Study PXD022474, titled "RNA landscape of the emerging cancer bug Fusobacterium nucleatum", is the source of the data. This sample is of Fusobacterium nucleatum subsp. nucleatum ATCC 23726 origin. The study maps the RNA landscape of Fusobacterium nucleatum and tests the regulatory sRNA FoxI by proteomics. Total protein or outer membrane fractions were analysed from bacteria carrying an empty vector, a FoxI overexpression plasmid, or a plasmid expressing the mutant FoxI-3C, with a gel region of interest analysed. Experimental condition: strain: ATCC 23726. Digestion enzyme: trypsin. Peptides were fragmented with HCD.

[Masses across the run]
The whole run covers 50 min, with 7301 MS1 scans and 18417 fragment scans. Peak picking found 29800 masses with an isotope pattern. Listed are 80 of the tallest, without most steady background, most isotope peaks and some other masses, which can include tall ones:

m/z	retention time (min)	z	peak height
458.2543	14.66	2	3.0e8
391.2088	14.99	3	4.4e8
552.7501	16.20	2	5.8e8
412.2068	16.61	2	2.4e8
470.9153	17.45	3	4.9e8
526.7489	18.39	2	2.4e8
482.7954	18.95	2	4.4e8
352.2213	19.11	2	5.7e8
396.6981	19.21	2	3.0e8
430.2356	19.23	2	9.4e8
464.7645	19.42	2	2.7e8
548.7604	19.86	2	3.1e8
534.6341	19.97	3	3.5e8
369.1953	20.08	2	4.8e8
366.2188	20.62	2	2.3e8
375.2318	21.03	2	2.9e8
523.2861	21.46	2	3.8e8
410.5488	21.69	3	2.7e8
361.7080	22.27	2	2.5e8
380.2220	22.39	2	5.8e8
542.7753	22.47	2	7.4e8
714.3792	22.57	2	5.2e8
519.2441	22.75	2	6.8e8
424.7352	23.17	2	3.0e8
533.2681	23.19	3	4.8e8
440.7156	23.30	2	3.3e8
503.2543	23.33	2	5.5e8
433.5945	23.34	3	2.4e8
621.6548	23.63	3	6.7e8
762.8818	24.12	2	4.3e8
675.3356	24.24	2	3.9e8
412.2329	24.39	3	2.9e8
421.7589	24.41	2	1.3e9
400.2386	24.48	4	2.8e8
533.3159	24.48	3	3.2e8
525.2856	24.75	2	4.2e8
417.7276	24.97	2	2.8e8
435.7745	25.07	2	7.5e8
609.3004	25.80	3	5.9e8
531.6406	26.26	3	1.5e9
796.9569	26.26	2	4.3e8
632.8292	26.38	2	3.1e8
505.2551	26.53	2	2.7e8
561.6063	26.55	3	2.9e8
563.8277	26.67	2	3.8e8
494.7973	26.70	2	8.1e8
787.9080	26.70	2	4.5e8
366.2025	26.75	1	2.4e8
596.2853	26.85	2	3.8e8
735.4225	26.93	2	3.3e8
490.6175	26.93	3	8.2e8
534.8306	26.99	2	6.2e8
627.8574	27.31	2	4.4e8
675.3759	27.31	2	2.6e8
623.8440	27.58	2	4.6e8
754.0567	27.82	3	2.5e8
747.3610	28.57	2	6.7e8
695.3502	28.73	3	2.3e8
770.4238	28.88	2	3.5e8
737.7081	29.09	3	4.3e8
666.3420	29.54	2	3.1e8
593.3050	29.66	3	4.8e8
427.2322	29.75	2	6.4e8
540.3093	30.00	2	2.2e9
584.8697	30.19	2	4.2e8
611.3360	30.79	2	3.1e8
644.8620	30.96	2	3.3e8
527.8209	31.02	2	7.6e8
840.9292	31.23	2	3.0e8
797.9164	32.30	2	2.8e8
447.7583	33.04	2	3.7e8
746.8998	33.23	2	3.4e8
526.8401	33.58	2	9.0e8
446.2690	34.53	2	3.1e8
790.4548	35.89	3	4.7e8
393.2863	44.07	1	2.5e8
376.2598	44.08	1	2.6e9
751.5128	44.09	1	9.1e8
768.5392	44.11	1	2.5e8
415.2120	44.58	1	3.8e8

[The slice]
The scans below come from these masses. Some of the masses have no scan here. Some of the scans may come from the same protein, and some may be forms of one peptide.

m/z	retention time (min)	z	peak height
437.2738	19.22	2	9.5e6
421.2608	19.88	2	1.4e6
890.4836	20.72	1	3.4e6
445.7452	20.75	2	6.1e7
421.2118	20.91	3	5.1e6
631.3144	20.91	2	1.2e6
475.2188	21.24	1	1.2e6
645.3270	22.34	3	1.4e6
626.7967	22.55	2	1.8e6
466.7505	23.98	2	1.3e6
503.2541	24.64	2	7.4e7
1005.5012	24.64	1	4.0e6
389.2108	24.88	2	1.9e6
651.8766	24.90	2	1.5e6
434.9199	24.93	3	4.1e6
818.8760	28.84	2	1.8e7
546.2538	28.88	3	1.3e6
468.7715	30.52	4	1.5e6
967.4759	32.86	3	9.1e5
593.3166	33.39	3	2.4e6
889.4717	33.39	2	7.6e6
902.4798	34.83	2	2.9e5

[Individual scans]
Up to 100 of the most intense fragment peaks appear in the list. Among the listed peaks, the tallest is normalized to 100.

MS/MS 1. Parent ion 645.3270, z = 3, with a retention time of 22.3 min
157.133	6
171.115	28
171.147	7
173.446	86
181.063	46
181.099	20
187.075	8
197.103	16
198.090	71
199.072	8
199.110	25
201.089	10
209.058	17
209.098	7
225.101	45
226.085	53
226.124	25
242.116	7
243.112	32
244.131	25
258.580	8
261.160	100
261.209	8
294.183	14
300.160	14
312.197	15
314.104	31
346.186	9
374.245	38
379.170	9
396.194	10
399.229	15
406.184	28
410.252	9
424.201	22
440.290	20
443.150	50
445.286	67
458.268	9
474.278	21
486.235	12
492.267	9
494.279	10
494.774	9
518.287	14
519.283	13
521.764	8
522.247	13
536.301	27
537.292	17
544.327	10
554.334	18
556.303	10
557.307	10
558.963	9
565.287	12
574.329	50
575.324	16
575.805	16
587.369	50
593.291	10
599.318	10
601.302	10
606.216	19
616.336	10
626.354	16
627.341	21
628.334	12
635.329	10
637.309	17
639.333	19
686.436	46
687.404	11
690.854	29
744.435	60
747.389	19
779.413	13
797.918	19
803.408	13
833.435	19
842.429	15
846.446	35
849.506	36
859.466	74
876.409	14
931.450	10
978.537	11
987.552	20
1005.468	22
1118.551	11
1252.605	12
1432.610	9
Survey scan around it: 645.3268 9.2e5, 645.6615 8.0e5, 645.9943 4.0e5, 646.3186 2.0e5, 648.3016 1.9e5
Matched peaks: 261.16 -> y2 +NK | 374.25 -> y3 +L | 445.29 -> y4 +A | 574.33 -> y5 +E | 687.40 -> y6 +L | 744.44 -> y7 +G | 859.47 -> y8 +D | 987.55 -> y9 +K | 494.28 -> y9++ | 1252.61 -> y11 +NC(triox) | 690.85 -> y12++ +K | 747.39 -> y13++ +I | 797.92 -> y14++ +T | 846.45 -> y15++ +P | 243.11 -> b2 +QN | 244.13 -> y2-NH3 | 557.31 -> y5-NH3 | 842.43 -> y8-NH3 | 225.10 -> b2-H2O | 226.09 -> b2-NH3 | 779.41 -> b7-NH3 | 639.33 -> p-H2O+++ | 294.18 -> internal PTI-H2O | 300.16 -> internal GLE | 312.20 -> internal PTI | 440.29 -> internal PTIK | 554.33 -> internal PTIKN
Best candidate: QNPTIKNC(triox)KDGLEALNK [strong]

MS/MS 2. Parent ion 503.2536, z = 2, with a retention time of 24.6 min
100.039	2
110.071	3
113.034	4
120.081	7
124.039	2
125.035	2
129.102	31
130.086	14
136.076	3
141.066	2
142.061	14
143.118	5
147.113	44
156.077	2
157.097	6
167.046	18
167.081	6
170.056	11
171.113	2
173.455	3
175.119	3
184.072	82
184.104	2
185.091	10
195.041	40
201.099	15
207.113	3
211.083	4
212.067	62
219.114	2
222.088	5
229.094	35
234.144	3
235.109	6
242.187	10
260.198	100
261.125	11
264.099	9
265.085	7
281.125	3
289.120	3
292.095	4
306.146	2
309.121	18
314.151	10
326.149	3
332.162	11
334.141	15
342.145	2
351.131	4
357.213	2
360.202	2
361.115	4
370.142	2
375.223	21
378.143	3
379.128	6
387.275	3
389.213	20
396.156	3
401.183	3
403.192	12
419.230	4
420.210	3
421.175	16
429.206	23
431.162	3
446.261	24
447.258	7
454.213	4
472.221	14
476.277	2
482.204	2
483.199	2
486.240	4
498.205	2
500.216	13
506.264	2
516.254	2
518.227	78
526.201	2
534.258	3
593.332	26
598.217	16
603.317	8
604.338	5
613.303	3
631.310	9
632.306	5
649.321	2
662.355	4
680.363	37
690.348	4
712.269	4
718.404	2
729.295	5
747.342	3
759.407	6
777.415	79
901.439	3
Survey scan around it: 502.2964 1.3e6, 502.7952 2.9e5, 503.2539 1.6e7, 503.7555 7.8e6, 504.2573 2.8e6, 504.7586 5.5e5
Matched peaks: 147.11 -> y1 +K | 260.20 -> y2 +I | 375.22 -> y3 +D | 446.26 -> y4 +A | 593.33 -> y5 +F | 680.36 -> y6 +S | 777.42 -> y7 +P | 389.21 -> y7++ | 229.09 -> b2 +NN | 326.15 -> b3 +P | 129.10 -> y1-H2O | 130.09 -> y1-NH3 | 242.19 -> y2-H2O | 357.21 -> y3-H2O | 662.36 -> y6-H2O | 759.41 -> y7-H2O | 211.08 -> b2-H2O | 212.07 -> b2-NH3 | 309.12 -> b3-NH3 | 396.16 -> b4-NH3 | 729.30 -> b7-NH3 | 201.10 -> a2 | 157.10 -> internal PS-CO | 167.08 -> internal PS-H2O | 185.09 -> internal PS | 207.11 -> internal SF-CO | 219.11 -> internal FA | 235.11 -> internal SF | 306.15 -> internal SFA | 314.15 -> internal PSF-H2O | 332.16 -> internal PSF | 334.14 -> internal FAD | 421.18 -> internal SFAD | 518.23 -> internal PSFAD | 631.31 -> internal PSFADI | 120.08 -> F immonium
Best candidate: NNPSFADIK [very strong]

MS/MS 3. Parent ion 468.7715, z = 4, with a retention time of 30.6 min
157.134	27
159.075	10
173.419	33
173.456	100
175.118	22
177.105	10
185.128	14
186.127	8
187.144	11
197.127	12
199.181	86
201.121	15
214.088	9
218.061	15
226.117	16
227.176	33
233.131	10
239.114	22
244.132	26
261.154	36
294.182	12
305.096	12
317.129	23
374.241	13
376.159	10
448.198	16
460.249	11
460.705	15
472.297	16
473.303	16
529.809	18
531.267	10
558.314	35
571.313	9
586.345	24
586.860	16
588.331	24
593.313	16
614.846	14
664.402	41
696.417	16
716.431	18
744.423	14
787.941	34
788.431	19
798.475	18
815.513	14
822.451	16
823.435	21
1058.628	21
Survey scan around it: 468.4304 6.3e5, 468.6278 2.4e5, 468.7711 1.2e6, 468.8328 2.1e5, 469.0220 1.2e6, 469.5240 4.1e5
Matched peaks: 261.15 -> y2 +NK | 374.24 -> y3 +L | 473.30 -> y4 +V | 588.33 -> y5 +D | 716.43 -> y6 +K | 815.51 -> y7 +V | 472.30 -> y8++ +K | 1058.63 -> y9 +D | 529.81 -> y9++ | 586.35 -> y10++ +L | 664.40 -> y12++ +GV | 744.42 -> y13++ +C(cam) | 787.94 -> y14++ +S | 823.44 -> y15++ +A | 227.18 -> b2 +IL | 244.13 -> y2-NH3 | 571.31 -> y5-NH3 | 798.48 -> y7-NH3 | 199.18 -> a2 | 157.13 -> internal LA-CO | 159.08 -> internal AS | 185.13 -> internal LA | 218.06 -> internal C(cam)G | 317.13 -> internal C(cam)GV
Best candidate: ILASC(cam)GVLDKVKDVLNK [very strong]

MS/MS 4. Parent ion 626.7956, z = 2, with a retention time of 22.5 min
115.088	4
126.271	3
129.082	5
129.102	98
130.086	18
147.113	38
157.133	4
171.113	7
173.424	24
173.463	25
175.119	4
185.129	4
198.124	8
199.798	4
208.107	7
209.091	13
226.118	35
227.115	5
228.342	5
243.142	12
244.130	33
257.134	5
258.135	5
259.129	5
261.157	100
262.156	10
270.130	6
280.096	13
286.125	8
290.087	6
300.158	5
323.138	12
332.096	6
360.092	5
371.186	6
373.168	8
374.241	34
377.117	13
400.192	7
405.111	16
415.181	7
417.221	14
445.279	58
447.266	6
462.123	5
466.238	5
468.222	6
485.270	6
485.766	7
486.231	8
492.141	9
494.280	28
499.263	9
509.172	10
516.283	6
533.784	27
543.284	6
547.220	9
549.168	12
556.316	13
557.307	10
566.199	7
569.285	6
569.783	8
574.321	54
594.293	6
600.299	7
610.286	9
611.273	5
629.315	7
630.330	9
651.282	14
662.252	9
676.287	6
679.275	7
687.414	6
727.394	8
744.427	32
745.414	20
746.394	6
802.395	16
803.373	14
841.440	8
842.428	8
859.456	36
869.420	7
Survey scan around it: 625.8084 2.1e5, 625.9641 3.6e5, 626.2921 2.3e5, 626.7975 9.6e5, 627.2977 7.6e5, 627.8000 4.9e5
Against scan 1, the neutral mass is about 681.38 Da lighter. Recurring here: scan 1's y2, y3, y4, y5, y6, y7, y8 and y9++.
Matched peaks: 147.11 -> y1 +K | 261.16 -> y2 +N | 374.24 -> y3 +L | 445.28 -> y4 +A | 574.32 -> y5 +E | 687.41 -> y6 +L | 744.43 -> y7 +G | 859.46 -> y8 +D | 494.28 -> y9++ +K | 569.78 -> y10++ +C(triox) | 509.17 -> b4 | 566.20 -> b5 +G | 679.28 -> b6 +L | 129.10 -> y1-H2O | 130.09 -> y1-NH3 | 244.13 -> y2-NH3 | 556.32 -> y5-H2O | 727.39 -> y7-NH3 | 841.44 -> y8-H2O | 842.43 -> y8-NH3 | 485.27 -> y9-H2O++ | 485.77 -> y9-NH3++ | 377.12 -> b3-NH3 | 492.14 -> b4-NH3 | 549.17 -> b5-NH3 | 662.25 -> b6-NH3 | 651.28 -> a6 | 157.13 -> internal AL-CO | 171.11 -> internal GL | 185.13 -> internal AL | 280.10 -> internal C(triox)K | 300.16 -> internal GLE | 415.18 -> internal DGLE
Best candidate: NC(triox)KDGLEALNK [strong]

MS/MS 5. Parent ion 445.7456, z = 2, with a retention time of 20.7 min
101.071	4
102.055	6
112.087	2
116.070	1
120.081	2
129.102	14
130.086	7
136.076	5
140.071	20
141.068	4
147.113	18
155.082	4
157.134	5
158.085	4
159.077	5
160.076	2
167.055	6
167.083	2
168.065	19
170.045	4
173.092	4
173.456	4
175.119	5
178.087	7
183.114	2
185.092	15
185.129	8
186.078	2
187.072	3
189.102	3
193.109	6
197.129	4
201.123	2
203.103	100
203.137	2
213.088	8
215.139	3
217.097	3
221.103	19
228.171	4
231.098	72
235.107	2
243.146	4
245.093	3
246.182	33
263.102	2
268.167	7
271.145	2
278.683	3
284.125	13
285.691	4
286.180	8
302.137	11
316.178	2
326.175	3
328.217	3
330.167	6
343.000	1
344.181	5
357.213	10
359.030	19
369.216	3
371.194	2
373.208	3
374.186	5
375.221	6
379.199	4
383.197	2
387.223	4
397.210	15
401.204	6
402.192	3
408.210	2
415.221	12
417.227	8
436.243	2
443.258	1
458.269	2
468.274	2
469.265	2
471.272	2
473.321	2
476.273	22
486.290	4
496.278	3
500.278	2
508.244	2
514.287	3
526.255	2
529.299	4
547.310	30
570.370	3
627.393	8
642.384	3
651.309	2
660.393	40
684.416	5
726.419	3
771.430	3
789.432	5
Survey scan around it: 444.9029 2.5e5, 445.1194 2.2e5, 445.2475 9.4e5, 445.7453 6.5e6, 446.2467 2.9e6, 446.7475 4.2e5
Matched peaks: 147.11 -> y1 +K | 246.18 -> y2 +V | 375.22 -> y3 +E | 476.27 -> y4 +T | 547.31 -> y5 +A | 660.39 -> y6 +L | 789.43 -> y7 +E | 231.10 -> b2 +TE | 344.18 -> b3 +L | 415.22 -> b4 +A | 129.10 -> y1-H2O | 130.09 -> y1-NH3 | 228.17 -> y2-H2O | 357.21 -> y3-H2O | 529.30 -> y5-H2O | 642.38 -> y6-H2O | 771.43 -> y7-H2O | 213.09 -> b2-H2O | 326.18 -> b3-H2O | 397.21 -> b4-H2O | 203.10 -> a2 | 387.22 -> a4 | 155.08 -> internal AT-H2O | 157.13 -> internal LA-CO | 173.09 -> internal AT | 185.13 -> internal LA | 284.13 -> internal ATE-H2O | 302.14 -> internal ATE | 330.17 -> internal TEV | 401.20 -> internal ATEV | 102.06 -> E immonium
Best candidate: TELATEVK [very strong]

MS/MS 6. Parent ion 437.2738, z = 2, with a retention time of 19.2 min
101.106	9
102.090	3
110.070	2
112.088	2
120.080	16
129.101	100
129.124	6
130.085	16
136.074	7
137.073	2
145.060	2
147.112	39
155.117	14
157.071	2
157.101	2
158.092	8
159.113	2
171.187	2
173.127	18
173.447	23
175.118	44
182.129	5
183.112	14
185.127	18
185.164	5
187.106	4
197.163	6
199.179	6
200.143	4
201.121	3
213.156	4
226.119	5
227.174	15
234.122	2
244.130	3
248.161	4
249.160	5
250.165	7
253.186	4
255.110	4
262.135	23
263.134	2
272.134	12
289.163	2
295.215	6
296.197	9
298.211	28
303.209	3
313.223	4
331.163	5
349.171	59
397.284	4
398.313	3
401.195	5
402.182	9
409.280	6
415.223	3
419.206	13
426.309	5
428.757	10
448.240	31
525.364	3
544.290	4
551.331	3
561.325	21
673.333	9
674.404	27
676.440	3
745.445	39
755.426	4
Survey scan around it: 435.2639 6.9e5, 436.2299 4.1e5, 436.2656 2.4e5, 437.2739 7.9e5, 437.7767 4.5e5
Matched peaks: 147.11 -> y1 +K | 262.14 -> y2 +D | 349.17 -> y3 +S | 448.24 -> y4 +V | 561.33 -> y5 +L | 674.40 -> y6 +L | 745.45 -> y7 +A | 200.14 -> b2 +KA | 313.22 -> b3 +L | 426.31 -> b4 +L | 129.10 -> y1-H2O | 130.09 -> y1-NH3 | 244.13 -> y2-H2O | 331.16 -> y3-H2O | 544.29 -> y5-NH3 | 182.13 -> b2-H2O | 183.11 -> b2-NH3 | 295.22 -> b3-H2O | 296.20 -> b3-NH3 | 409.28 -> b4-NH3 | 101.11 -> a1 | 398.31 -> a4 | 428.76 -> p-NH3++ | 159.11 -> internal VS-CO | 185.13 -> internal AL | 187.11 -> internal VS | 199.18 -> internal LL-CO | 227.17 -> internal LL | 298.21 -> internal ALL
Best candidate: KALLVSDK [very strong]

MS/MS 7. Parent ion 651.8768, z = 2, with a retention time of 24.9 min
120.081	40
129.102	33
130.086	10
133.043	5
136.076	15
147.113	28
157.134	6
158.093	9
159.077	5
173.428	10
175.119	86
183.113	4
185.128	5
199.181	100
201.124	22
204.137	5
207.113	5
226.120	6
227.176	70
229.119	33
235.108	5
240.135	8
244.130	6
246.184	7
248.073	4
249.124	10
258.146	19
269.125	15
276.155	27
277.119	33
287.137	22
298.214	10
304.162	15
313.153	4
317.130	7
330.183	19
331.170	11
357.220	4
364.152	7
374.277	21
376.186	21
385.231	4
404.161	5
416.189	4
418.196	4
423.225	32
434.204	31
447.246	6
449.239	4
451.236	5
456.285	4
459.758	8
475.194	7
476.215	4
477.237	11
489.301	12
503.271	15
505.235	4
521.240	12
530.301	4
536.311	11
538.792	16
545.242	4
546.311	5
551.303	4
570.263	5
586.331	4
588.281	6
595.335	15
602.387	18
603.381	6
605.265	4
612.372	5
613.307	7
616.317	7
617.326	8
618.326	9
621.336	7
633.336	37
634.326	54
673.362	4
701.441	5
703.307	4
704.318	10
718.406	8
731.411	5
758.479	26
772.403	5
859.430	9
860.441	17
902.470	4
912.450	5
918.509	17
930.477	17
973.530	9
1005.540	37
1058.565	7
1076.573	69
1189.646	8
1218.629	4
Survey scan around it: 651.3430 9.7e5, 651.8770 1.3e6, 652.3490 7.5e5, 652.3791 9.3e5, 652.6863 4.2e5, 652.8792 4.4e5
Relative to scan 3, the neutral mass is about 569.32 Da lighter. Shared peaks include that scan's b2. Shifted by that mass, divided by the ion's charge: that scan's y6 to 147.11 (y1 here), y9 to 489.30 (y4 here), y13++ to 459.76 (y8++ here), y14++ to 503.27 (y9++ here).
Matched peaks: 147.11 -> y1 +K | 246.18 -> y2 +V | 374.28 -> y3 +K | 489.30 -> y4 +D | 602.39 -> y5 +L | 758.48 -> y7 +GV | 918.51 -> y8 +C(cam) | 459.76 -> y8++ | 1005.54 -> y9 +S | 503.27 -> y9++ | 1076.57 -> y10 +A | 538.79 -> y10++ | 1189.65 -> y11 +L | 595.34 -> y11++ | 227.18 -> b2 +IL | 298.21 -> b3 +A | 129.10 -> y1-H2O | 130.09 -> y1-NH3 | 1058.57 -> y10-H2O | 586.33 -> y11-H2O++ | 199.18 -> a2 | 317.13 -> internal C(cam)GV | 404.16 -> internal SC(cam)GV | 456.29 -> internal VLDK | 133.04 -> C(cam) immonium
Best candidate: ILASC(cam)GVLDKVK [very strong]

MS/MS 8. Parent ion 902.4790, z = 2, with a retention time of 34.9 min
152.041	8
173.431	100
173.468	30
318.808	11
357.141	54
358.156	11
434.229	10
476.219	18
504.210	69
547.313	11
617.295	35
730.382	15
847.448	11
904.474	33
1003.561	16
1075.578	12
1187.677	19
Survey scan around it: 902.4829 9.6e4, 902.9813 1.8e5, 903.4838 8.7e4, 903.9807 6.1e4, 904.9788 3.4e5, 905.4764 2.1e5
Matched peaks: 434.23 -> y4 | 547.31 -> y5 +I | 847.45 -> y9 | 904.47 -> y10 +G | 1003.56 -> y11 +V | 1187.68 -> y13 +IA | 357.14 -> b4 | 504.21 -> b5 +F | 617.30 -> b6 +I | 730.38 -> b7 +I | 476.22 -> a5
Best candidate: (+26)-SGADFIIAVGGGSVIDTAK [strong]

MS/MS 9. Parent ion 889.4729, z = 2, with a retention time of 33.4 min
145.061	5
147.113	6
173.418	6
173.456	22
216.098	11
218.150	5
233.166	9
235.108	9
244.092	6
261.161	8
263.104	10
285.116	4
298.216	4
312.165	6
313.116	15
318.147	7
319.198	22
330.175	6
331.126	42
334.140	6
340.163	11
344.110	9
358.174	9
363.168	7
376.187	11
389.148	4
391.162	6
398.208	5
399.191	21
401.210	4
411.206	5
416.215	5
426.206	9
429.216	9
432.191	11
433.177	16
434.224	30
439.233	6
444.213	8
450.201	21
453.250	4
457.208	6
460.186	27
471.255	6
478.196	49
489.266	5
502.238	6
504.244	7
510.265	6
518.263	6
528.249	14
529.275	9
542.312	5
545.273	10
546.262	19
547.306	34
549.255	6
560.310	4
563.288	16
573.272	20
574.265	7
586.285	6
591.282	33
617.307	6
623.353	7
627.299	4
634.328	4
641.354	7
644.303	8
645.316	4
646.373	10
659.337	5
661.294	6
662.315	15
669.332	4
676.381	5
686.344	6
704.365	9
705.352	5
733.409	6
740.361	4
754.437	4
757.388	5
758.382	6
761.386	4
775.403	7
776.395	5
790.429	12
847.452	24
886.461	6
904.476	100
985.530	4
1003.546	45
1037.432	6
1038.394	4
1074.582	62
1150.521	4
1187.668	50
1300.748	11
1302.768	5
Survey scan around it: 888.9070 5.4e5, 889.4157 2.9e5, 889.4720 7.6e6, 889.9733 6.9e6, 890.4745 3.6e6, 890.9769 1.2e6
Compared with scan 8, this peptide measures about 26.01 Da lighter. The peaks in common include scan 8's y4, y5, y9, y10, y11 and y13. Moved by the same mass: that scan's b4 to 331.13, b5 to 478.20, b6 to 591.28, b7 to 704.37.
Matched peaks: 147.11 -> y1 +K | 218.15 -> y2 +A | 319.20 -> y3 +T | 434.22 -> y4 +D | 547.31 -> y5 +I | 646.37 -> y6 +V | 733.41 -> y7 +S | 790.43 -> y8 +G | 847.45 -> y9 +G | 904.48 -> y10 +G | 1003.55 -> y11 +V | 1074.58 -> y12 +A | 1187.67 -> y13 +I | 1300.75 -> y14 +I | 145.06 -> b2 +SG | 216.10 -> b3 +A | 331.13 -> b4 +D | 478.20 -> b5 +F | 591.28 -> b6 +I | 704.37 -> b7 +I | 775.40 -> b8 +A | 416.22 -> y4-H2O | 886.46 -> y10-H2O | 985.53 -> y11-H2O | 529.28 -> y12-NH3++ | 313.12 -> b4-H2O | 460.19 -> b5-H2O | 573.27 -> b6-H2O | 686.34 -> b7-H2O | 757.39 -> b8-H2O | 450.20 -> a5 | 233.17 -> internal FI-CO | 235.11 -> internal DF-CO | 244.09 -> internal GAD | 261.16 -> internal FI | 263.10 -> internal DF | 298.22 -> internal IIA | 334.14 -> internal ADF | 376.19 -> internal DFI | 391.16 -> internal GADF
Best candidate: SGADFIIAVGGGSVIDTAK [very strong]

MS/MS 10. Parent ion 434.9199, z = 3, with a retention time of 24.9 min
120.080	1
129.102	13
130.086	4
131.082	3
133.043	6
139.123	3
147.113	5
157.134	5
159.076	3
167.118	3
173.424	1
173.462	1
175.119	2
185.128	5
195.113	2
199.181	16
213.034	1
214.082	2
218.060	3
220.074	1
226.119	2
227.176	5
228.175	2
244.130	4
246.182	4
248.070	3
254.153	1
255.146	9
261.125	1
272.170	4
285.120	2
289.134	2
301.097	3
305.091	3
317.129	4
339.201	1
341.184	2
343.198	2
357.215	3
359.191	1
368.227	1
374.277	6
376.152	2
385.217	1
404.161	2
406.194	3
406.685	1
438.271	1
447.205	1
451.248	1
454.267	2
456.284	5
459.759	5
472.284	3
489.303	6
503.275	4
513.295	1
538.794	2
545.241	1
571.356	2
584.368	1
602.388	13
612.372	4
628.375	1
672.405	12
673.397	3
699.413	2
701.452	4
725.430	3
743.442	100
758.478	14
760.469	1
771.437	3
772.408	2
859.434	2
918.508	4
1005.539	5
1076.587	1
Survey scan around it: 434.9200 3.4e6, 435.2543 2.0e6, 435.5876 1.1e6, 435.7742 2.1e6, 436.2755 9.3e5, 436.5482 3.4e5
Same neutral mass as scan 7, in a different charge state and at about the same time. Recurring here: scan 7's y5, y7, y8, y8++, y9, y9++, y10 and y10++.
Matched peaks: 147.11 -> y1 +K | 246.18 -> y2 +V | 374.28 -> y3 +K | 489.30 -> y4 +D | 602.39 -> y5 +L | 701.45 -> y6 +V | 758.48 -> y7 +G | 918.51 -> y8 +C(cam) | 459.76 -> y8++ | 1005.54 -> y9 +S | 503.28 -> y9++ | 1076.59 -> y10 +A | 538.79 -> y10++ | 227.18 -> b2 +IL | 129.10 -> y1-H2O | 130.09 -> y1-NH3 | 451.25 -> y8-NH3++ | 199.18 -> a2 | 305.09 -> internal SC(cam)G | 317.13 -> internal C(cam)GV | 343.20 -> internal DKV | 357.22 -> internal LDK | 404.16 -> internal SC(cam)GV | 456.28 -> internal VLDK | 133.04 -> C(cam) immonium
Best candidate: ILASC(cam)GVLDKVK [very strong]

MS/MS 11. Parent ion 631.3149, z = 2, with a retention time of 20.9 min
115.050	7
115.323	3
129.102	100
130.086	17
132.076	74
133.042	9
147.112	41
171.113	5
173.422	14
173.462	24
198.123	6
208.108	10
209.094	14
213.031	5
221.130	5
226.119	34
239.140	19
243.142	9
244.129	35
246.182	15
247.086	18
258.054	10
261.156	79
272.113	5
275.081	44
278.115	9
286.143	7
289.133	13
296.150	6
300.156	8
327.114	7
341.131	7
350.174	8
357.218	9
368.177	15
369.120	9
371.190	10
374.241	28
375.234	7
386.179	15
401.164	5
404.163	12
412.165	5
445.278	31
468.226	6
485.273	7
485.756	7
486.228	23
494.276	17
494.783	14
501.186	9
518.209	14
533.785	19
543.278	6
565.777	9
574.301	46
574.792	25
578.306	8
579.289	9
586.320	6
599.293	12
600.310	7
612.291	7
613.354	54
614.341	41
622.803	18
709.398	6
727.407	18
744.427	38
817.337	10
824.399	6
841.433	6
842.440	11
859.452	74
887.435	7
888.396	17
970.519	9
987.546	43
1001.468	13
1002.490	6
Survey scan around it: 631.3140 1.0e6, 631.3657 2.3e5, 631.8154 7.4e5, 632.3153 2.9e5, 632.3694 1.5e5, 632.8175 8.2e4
Compared with scan 4, this peptide measures about 9.04 Da heavier. The peaks in common include that scan's y1, y2, y3, y4, y7, y8 and y9++. Moved by the same mass, divided by the ion's charge: scan 4's b4 to 518.21, y10++ to 574.30.
Matched peaks: 147.11 -> y1 +K | 261.16 -> y2 +N | 374.24 -> y3 +L | 445.28 -> y4 +A | 744.43 -> y7 +GLE | 859.45 -> y8 +D | 987.55 -> y9 +K | 494.28 -> y9++ | 574.30 -> y10++ +C(cam) | 275.08 -> b2 +NC(cam) | 518.21 -> b4 +KD | 817.34 -> b7 +GLE | 888.40 -> b8 +A | 1001.47 -> b9 +L | 129.10 -> y1-H2O | 130.09 -> y1-NH3 | 244.13 -> y2-NH3 | 357.22 -> y3-NH3 | 727.41 -> y7-NH3 | 841.43 -> y8-H2O | 842.44 -> y8-NH3 | 970.52 -> y9-NH3 | 485.27 -> y9-H2O++ | 485.76 -> y9-NH3++ | 565.78 -> y10-NH3++ | 258.05 -> b2-NH3 | 501.19 -> b4-NH3 | 247.09 -> a2 | 622.80 -> p-NH3++ | 171.11 -> internal GL | 289.13 -> internal C(cam)K | 300.16 -> internal GLE | 371.19 -> internal GLEA | 404.16 -> internal C(cam)KD | 133.04 -> C(cam) immonium
Best candidate: NC(cam)KDGLEALNK [very strong]

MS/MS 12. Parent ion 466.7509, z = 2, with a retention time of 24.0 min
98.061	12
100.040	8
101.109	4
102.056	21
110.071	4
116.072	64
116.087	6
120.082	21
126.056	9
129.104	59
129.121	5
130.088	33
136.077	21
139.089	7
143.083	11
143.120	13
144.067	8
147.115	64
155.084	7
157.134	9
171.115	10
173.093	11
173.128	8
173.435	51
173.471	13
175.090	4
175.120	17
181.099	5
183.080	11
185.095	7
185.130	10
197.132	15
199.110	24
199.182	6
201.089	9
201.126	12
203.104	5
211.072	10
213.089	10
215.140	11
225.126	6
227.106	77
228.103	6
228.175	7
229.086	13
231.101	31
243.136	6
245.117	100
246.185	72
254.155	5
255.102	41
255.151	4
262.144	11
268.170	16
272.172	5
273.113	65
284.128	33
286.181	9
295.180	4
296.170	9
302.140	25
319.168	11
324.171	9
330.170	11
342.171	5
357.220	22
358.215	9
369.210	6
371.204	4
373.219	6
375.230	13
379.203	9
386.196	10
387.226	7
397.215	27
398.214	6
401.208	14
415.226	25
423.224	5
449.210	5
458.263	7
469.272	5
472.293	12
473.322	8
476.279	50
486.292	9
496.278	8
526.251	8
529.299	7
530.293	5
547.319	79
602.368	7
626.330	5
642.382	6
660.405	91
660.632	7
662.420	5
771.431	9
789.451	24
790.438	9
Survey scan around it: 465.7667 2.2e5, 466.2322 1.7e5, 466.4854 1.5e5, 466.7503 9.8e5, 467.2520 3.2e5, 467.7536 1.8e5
Compared with scan 5, the neutral mass is about 42.01 Da heavier. Recurring here: scan 5's y1, y2, y3, y4, y5, y6 and y7. Moved by the same mass: scan 5's b2 to 273.11, b3 to 386.20.
Matched peaks: 147.12 -> y1 +K | 246.19 -> y2 +V | 375.23 -> y3 +E | 476.28 -> y4 +T | 547.32 -> y5 +A | 660.41 -> y6 +L | 789.45 -> y7 +E | 144.07 -> b1 +(ac)-T | 273.11 -> b2 +E | 386.20 -> b3 +L | 129.10 -> y1-H2O | 130.09 -> y1-NH3 | 228.18 -> y2-H2O | 357.22 -> y3-H2O | 458.26 -> y4-H2O | 529.30 -> y5-H2O | 530.29 -> y5-NH3 | 771.43 -> y7-H2O | 255.10 -> b2-H2O | 116.07 -> a1 | 245.12 -> a2 | 155.08 -> internal AT-H2O | 173.09 -> internal AT | 185.13 -> internal LA | 203.10 -> internal TE-CO | 213.09 -> internal TE-H2O | 215.14 -> internal EL-CO | 225.13 -> internal EL-H2O | 231.10 -> internal TE | 243.14 -> internal EL | 268.17 -> internal LAT-H2O | 284.13 -> internal ATE-H2O | 286.18 -> internal LAT | 302.14 -> internal ATE | 330.17 -> internal TEV | 401.21 -> internal ATEV | 415.23 -> internal ELAT | 101.11 -> K immonium | 102.06 -> E immonium
Best candidate: (ac)-TELATEVK [strong]

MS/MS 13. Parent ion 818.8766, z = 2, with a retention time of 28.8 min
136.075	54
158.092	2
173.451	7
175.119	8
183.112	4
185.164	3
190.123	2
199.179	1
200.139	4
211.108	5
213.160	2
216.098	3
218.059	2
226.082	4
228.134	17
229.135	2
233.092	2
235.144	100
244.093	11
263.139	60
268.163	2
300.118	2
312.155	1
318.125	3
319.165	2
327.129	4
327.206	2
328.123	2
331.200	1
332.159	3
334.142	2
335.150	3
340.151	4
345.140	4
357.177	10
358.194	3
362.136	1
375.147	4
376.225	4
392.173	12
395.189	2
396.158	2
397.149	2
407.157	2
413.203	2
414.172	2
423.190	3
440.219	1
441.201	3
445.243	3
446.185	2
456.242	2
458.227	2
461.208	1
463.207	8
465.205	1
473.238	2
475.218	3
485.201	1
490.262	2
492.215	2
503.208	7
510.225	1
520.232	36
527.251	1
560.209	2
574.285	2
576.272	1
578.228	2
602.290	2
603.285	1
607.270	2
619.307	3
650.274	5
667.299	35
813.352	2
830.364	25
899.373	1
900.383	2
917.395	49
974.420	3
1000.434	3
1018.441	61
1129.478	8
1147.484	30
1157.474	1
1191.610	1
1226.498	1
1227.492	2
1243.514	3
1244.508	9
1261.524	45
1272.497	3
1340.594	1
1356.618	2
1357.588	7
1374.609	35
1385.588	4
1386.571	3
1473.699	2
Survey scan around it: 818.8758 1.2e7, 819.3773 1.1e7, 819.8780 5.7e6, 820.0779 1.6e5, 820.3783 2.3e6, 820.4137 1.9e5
Matched peaks: 175.12 -> y1 +R | 335.15 -> y2 +C(cam) | 392.17 -> y3 +G | 463.21 -> y4 +A | 520.23 -> y5 +G | 667.30 -> y6 +F | 830.36 -> y7 +Y | 917.40 -> y8 +S | 1018.44 -> y9 +T | 1147.48 -> y10 +E | 1261.52 -> y11 +N | 1374.61 -> y12 +L | 1473.70 -> y13 +V | 263.14 -> b2 +YV | 376.23 -> b3 +L | 490.26 -> b4 +N | 619.31 -> b5 +E | 158.09 -> y1-NH3 | 318.13 -> y2-NH3 | 375.15 -> y3-NH3 | 446.19 -> y4-NH3 | 503.21 -> y5-NH3 | 650.27 -> y6-NH3 | 899.37 -> y8-H2O | 1000.43 -> y9-H2O | 1129.48 -> y10-H2O | 1243.51 -> y11-H2O | 1244.51 -> y11-NH3 | 1356.62 -> y12-H2O | 1357.59 -> y12-NH3 | 473.24 -> b4-NH3 | 602.29 -> b5-NH3 | 235.14 -> a2 | 185.16 -> internal VL-CO | 200.14 -> internal LN-CO | 213.16 -> internal VL | 216.10 -> internal NE-CO | 218.06 -> internal GC(cam) | 226.08 -> internal NE-H2O | 228.13 -> internal LN | 244.09 -> internal NE | 327.13 -> internal NET-H2O | 327.21 -> internal VLN | 345.14 -> internal NET | 357.18 -> internal LNE | 456.24 -> internal VLNE | 458.23 -> internal LNET | 136.08 -> Y immonium
Best candidate: YVLNETSYFGAGC(cam)R [very strong]

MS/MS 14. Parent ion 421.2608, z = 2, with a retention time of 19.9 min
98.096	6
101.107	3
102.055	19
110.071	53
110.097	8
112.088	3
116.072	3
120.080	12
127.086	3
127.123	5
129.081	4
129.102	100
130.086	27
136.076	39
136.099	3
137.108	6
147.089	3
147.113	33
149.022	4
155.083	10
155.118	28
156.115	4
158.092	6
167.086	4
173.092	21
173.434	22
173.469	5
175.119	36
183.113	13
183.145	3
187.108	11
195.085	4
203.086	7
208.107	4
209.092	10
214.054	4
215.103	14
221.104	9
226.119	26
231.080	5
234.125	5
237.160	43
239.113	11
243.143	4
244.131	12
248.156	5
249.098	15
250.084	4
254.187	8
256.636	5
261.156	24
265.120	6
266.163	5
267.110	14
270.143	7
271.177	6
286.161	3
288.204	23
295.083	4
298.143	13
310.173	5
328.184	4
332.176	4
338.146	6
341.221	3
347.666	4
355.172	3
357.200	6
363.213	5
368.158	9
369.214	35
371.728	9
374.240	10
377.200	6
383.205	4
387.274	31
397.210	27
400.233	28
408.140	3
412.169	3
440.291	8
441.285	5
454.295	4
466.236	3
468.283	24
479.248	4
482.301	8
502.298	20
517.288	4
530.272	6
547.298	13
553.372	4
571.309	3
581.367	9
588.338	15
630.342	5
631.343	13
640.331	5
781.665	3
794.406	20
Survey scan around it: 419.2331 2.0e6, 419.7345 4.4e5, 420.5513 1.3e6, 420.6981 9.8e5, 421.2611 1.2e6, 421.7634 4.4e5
Relative to scan 3, the neutral mass is about 1030.55 Da lighter. Shared peaks include scan 3's y2, y3 and y5.
Matched peaks: 147.11 -> y1 +K | 261.16 -> y2 +N | 374.24 -> y3 +L | 237.16 -> y4++ +V | 588.34 -> y5 +D | 254.19 -> b2 +(+26)-VK | 369.21 -> b3 +D | 468.28 -> b4 +V | 581.37 -> b5 +L | 129.10 -> y1-H2O | 130.09 -> y1-NH3 | 244.13 -> y2-NH3 | 571.31 -> y5-NH3 | 286.16 -> y5-NH3++ | 98.10 -> a1 | 341.22 -> a3 | 440.29 -> a4 | 553.37 -> a5 | 101.11 -> K immonium
Best candidate: (+26)-VKDVLNK [strong]

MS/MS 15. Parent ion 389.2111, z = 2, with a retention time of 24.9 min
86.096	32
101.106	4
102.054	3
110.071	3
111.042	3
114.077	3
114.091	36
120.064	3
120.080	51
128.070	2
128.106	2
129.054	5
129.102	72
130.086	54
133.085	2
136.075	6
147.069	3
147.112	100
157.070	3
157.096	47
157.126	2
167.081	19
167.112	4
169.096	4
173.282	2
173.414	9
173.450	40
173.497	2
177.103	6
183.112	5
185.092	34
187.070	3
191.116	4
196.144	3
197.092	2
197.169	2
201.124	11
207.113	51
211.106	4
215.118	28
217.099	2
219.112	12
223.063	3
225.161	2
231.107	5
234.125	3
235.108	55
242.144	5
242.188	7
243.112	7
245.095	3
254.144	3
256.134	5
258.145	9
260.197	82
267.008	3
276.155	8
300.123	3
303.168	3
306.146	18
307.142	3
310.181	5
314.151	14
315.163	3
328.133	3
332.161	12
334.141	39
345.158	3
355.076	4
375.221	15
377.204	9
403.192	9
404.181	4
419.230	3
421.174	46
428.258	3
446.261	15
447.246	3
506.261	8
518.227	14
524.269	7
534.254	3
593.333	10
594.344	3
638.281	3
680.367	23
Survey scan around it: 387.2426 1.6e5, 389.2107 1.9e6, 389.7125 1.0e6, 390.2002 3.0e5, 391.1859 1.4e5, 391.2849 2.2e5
Compared with scan 2, the neutral mass is about 228.09 Da lighter. Shared peaks include that scan's y1, y2, y3, y4, y5 and y6.
Matched peaks: 147.11 -> y1 +K | 260.20 -> y2 +I | 375.22 -> y3 +D | 446.26 -> y4 +A | 593.33 -> y5 +F | 680.37 -> y6 +S | 185.09 -> b2 +PS | 332.16 -> b3 +F | 403.19 -> b4 +A | 518.23 -> b5 +D | 129.10 -> y1-H2O | 130.09 -> y1-NH3 | 242.19 -> y2-H2O | 428.26 -> y4-H2O | 215.12 -> y4-NH3++ | 167.08 -> b2-H2O | 314.15 -> b3-H2O | 157.10 -> a2 | 187.07 -> internal AD | 191.12 -> internal FA-CO | 207.11 -> internal SF-CO | 217.10 -> internal SF-H2O | 219.11 -> internal FA | 235.11 -> internal SF | 306.15 -> internal SFA | 334.14 -> internal FAD | 421.17 -> internal SFAD | 86.10 -> L/I immonium | 101.11 -> K immonium | 120.08 -> F immonium
Best candidate: PSFADIK [very strong]

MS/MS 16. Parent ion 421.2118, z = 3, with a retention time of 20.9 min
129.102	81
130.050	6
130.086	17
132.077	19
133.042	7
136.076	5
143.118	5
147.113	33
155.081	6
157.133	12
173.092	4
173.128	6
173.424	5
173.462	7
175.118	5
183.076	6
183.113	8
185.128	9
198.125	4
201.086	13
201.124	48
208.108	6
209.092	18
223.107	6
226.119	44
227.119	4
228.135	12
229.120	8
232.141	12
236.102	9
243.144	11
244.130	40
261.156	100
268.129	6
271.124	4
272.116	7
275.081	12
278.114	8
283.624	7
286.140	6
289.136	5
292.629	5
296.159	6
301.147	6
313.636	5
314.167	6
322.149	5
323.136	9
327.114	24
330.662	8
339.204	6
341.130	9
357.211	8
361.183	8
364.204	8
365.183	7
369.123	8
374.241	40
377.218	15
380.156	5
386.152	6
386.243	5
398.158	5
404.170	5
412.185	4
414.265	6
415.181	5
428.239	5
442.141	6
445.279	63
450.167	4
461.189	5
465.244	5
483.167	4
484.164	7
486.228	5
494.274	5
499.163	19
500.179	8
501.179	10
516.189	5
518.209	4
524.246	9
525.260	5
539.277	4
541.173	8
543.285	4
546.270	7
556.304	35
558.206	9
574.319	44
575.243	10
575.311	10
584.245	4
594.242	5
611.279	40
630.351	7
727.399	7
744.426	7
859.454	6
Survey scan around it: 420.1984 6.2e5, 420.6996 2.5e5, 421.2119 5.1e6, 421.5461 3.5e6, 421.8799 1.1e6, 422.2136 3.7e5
Same neutral mass as scan 11, in a different charge state and at about the same time. Shared peaks include scan 11's b4, y1, y2, y3, y4, y7, y8 and y9++.
Matched peaks: 147.11 -> y1 +K | 261.16 -> y2 +N | 374.24 -> y3 +L | 445.28 -> y4 +A | 574.32 -> y5 +E | 744.43 -> y7 +GL | 859.45 -> y8 +D | 494.27 -> y9++ +K | 275.08 -> b2 +NC(cam) | 518.21 -> b4 +KD | 129.10 -> y1-H2O | 130.09 -> y1-NH3 | 243.14 -> y2-H2O | 244.13 -> y2-NH3 | 357.21 -> y3-NH3 | 556.30 -> y5-H2O | 727.40 -> y7-NH3 | 364.20 -> y7-NH3++ | 386.15 -> b3-NH3 | 501.18 -> b4-NH3 | 558.21 -> b5-NH3 | 286.14 -> internal DGL | 415.18 -> internal DGLE | 133.04 -> C(cam) immonium
Best candidate: NC(cam)KDGLEALNK [very strong]

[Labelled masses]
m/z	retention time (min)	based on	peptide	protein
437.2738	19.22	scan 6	KALLVSDK	Alcohol dehydrogenase, iron-dependent (D5RB58)
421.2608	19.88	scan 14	(+26)-VKDVLNK	Alcohol dehydrogenase, iron-dependent (D5RB58)
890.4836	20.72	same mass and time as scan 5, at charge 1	TELATEVK	Alcohol dehydrogenase, iron-dependent (D5RB58)
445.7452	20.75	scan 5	TELATEVK	Alcohol dehydrogenase, iron-dependent (D5RB58)
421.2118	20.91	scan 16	NC(cam)KDGLEALNK	Alcohol dehydrogenase, iron-dependent (D5RB58)
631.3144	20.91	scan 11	NC(cam)KDGLEALNK	Alcohol dehydrogenase, iron-dependent (D5RB58)
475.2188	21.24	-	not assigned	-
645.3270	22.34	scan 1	QNPTIKNC(triox)KDGLEALNK	Alcohol dehydrogenase, iron-dependent (D5RB58)
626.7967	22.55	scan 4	NC(triox)KDGLEALNK	Alcohol dehydrogenase, iron-dependent (D5RB58)
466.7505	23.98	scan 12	(ac)-TELATEVK	Alcohol dehydrogenase, iron-dependent (D5RB58)
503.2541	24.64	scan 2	NNPSFADIK	Alcohol dehydrogenase, iron-dependent (D5RB58)
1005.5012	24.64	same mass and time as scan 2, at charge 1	NNPSFADIK	Alcohol dehydrogenase, iron-dependent (D5RB58)
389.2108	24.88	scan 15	PSFADIK	Alcohol dehydrogenase, iron-dependent (D5RB58)
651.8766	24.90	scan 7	ILASC(cam)GVLDKVK	Alcohol dehydrogenase, iron-dependent (D5RB58)
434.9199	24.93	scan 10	ILASC(cam)GVLDKVK	Alcohol dehydrogenase, iron-dependent (D5RB58)
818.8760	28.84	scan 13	YVLNETSYFGAGC(cam)R	Alcohol dehydrogenase, iron-dependent (D5RB58)
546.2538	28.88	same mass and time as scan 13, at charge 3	YVLNETSYFGAGC(cam)R	Alcohol dehydrogenase, iron-dependent (D5RB58)
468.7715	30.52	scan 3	ILASC(cam)GVLDKVKDVLNK	Alcohol dehydrogenase, iron-dependent (D5RB58)
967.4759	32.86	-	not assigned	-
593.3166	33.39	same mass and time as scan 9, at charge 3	SGADFIIAVGGGSVIDTAK	Alcohol dehydrogenase, iron-dependent (D5RB58)
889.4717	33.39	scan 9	SGADFIIAVGGGSVIDTAK	Alcohol dehydrogenase, iron-dependent (D5RB58)
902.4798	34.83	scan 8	(+26)-SGADFIIAVGGGSVIDTAK	Alcohol dehydrogenase, iron-dependent (D5RB58)

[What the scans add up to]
- Scans 1, 2, 3, 4, 5, 6, 7, 8, 9, 10, 11, 12, 13, 14, 15 and 16: 11 peptides of Alcohol dehydrogenase, iron-dependent (HMPREF0397_0443, D5RB58). These scans cover residues 4-25, 31-55, 68-103 and 110-118 of its 234 residues.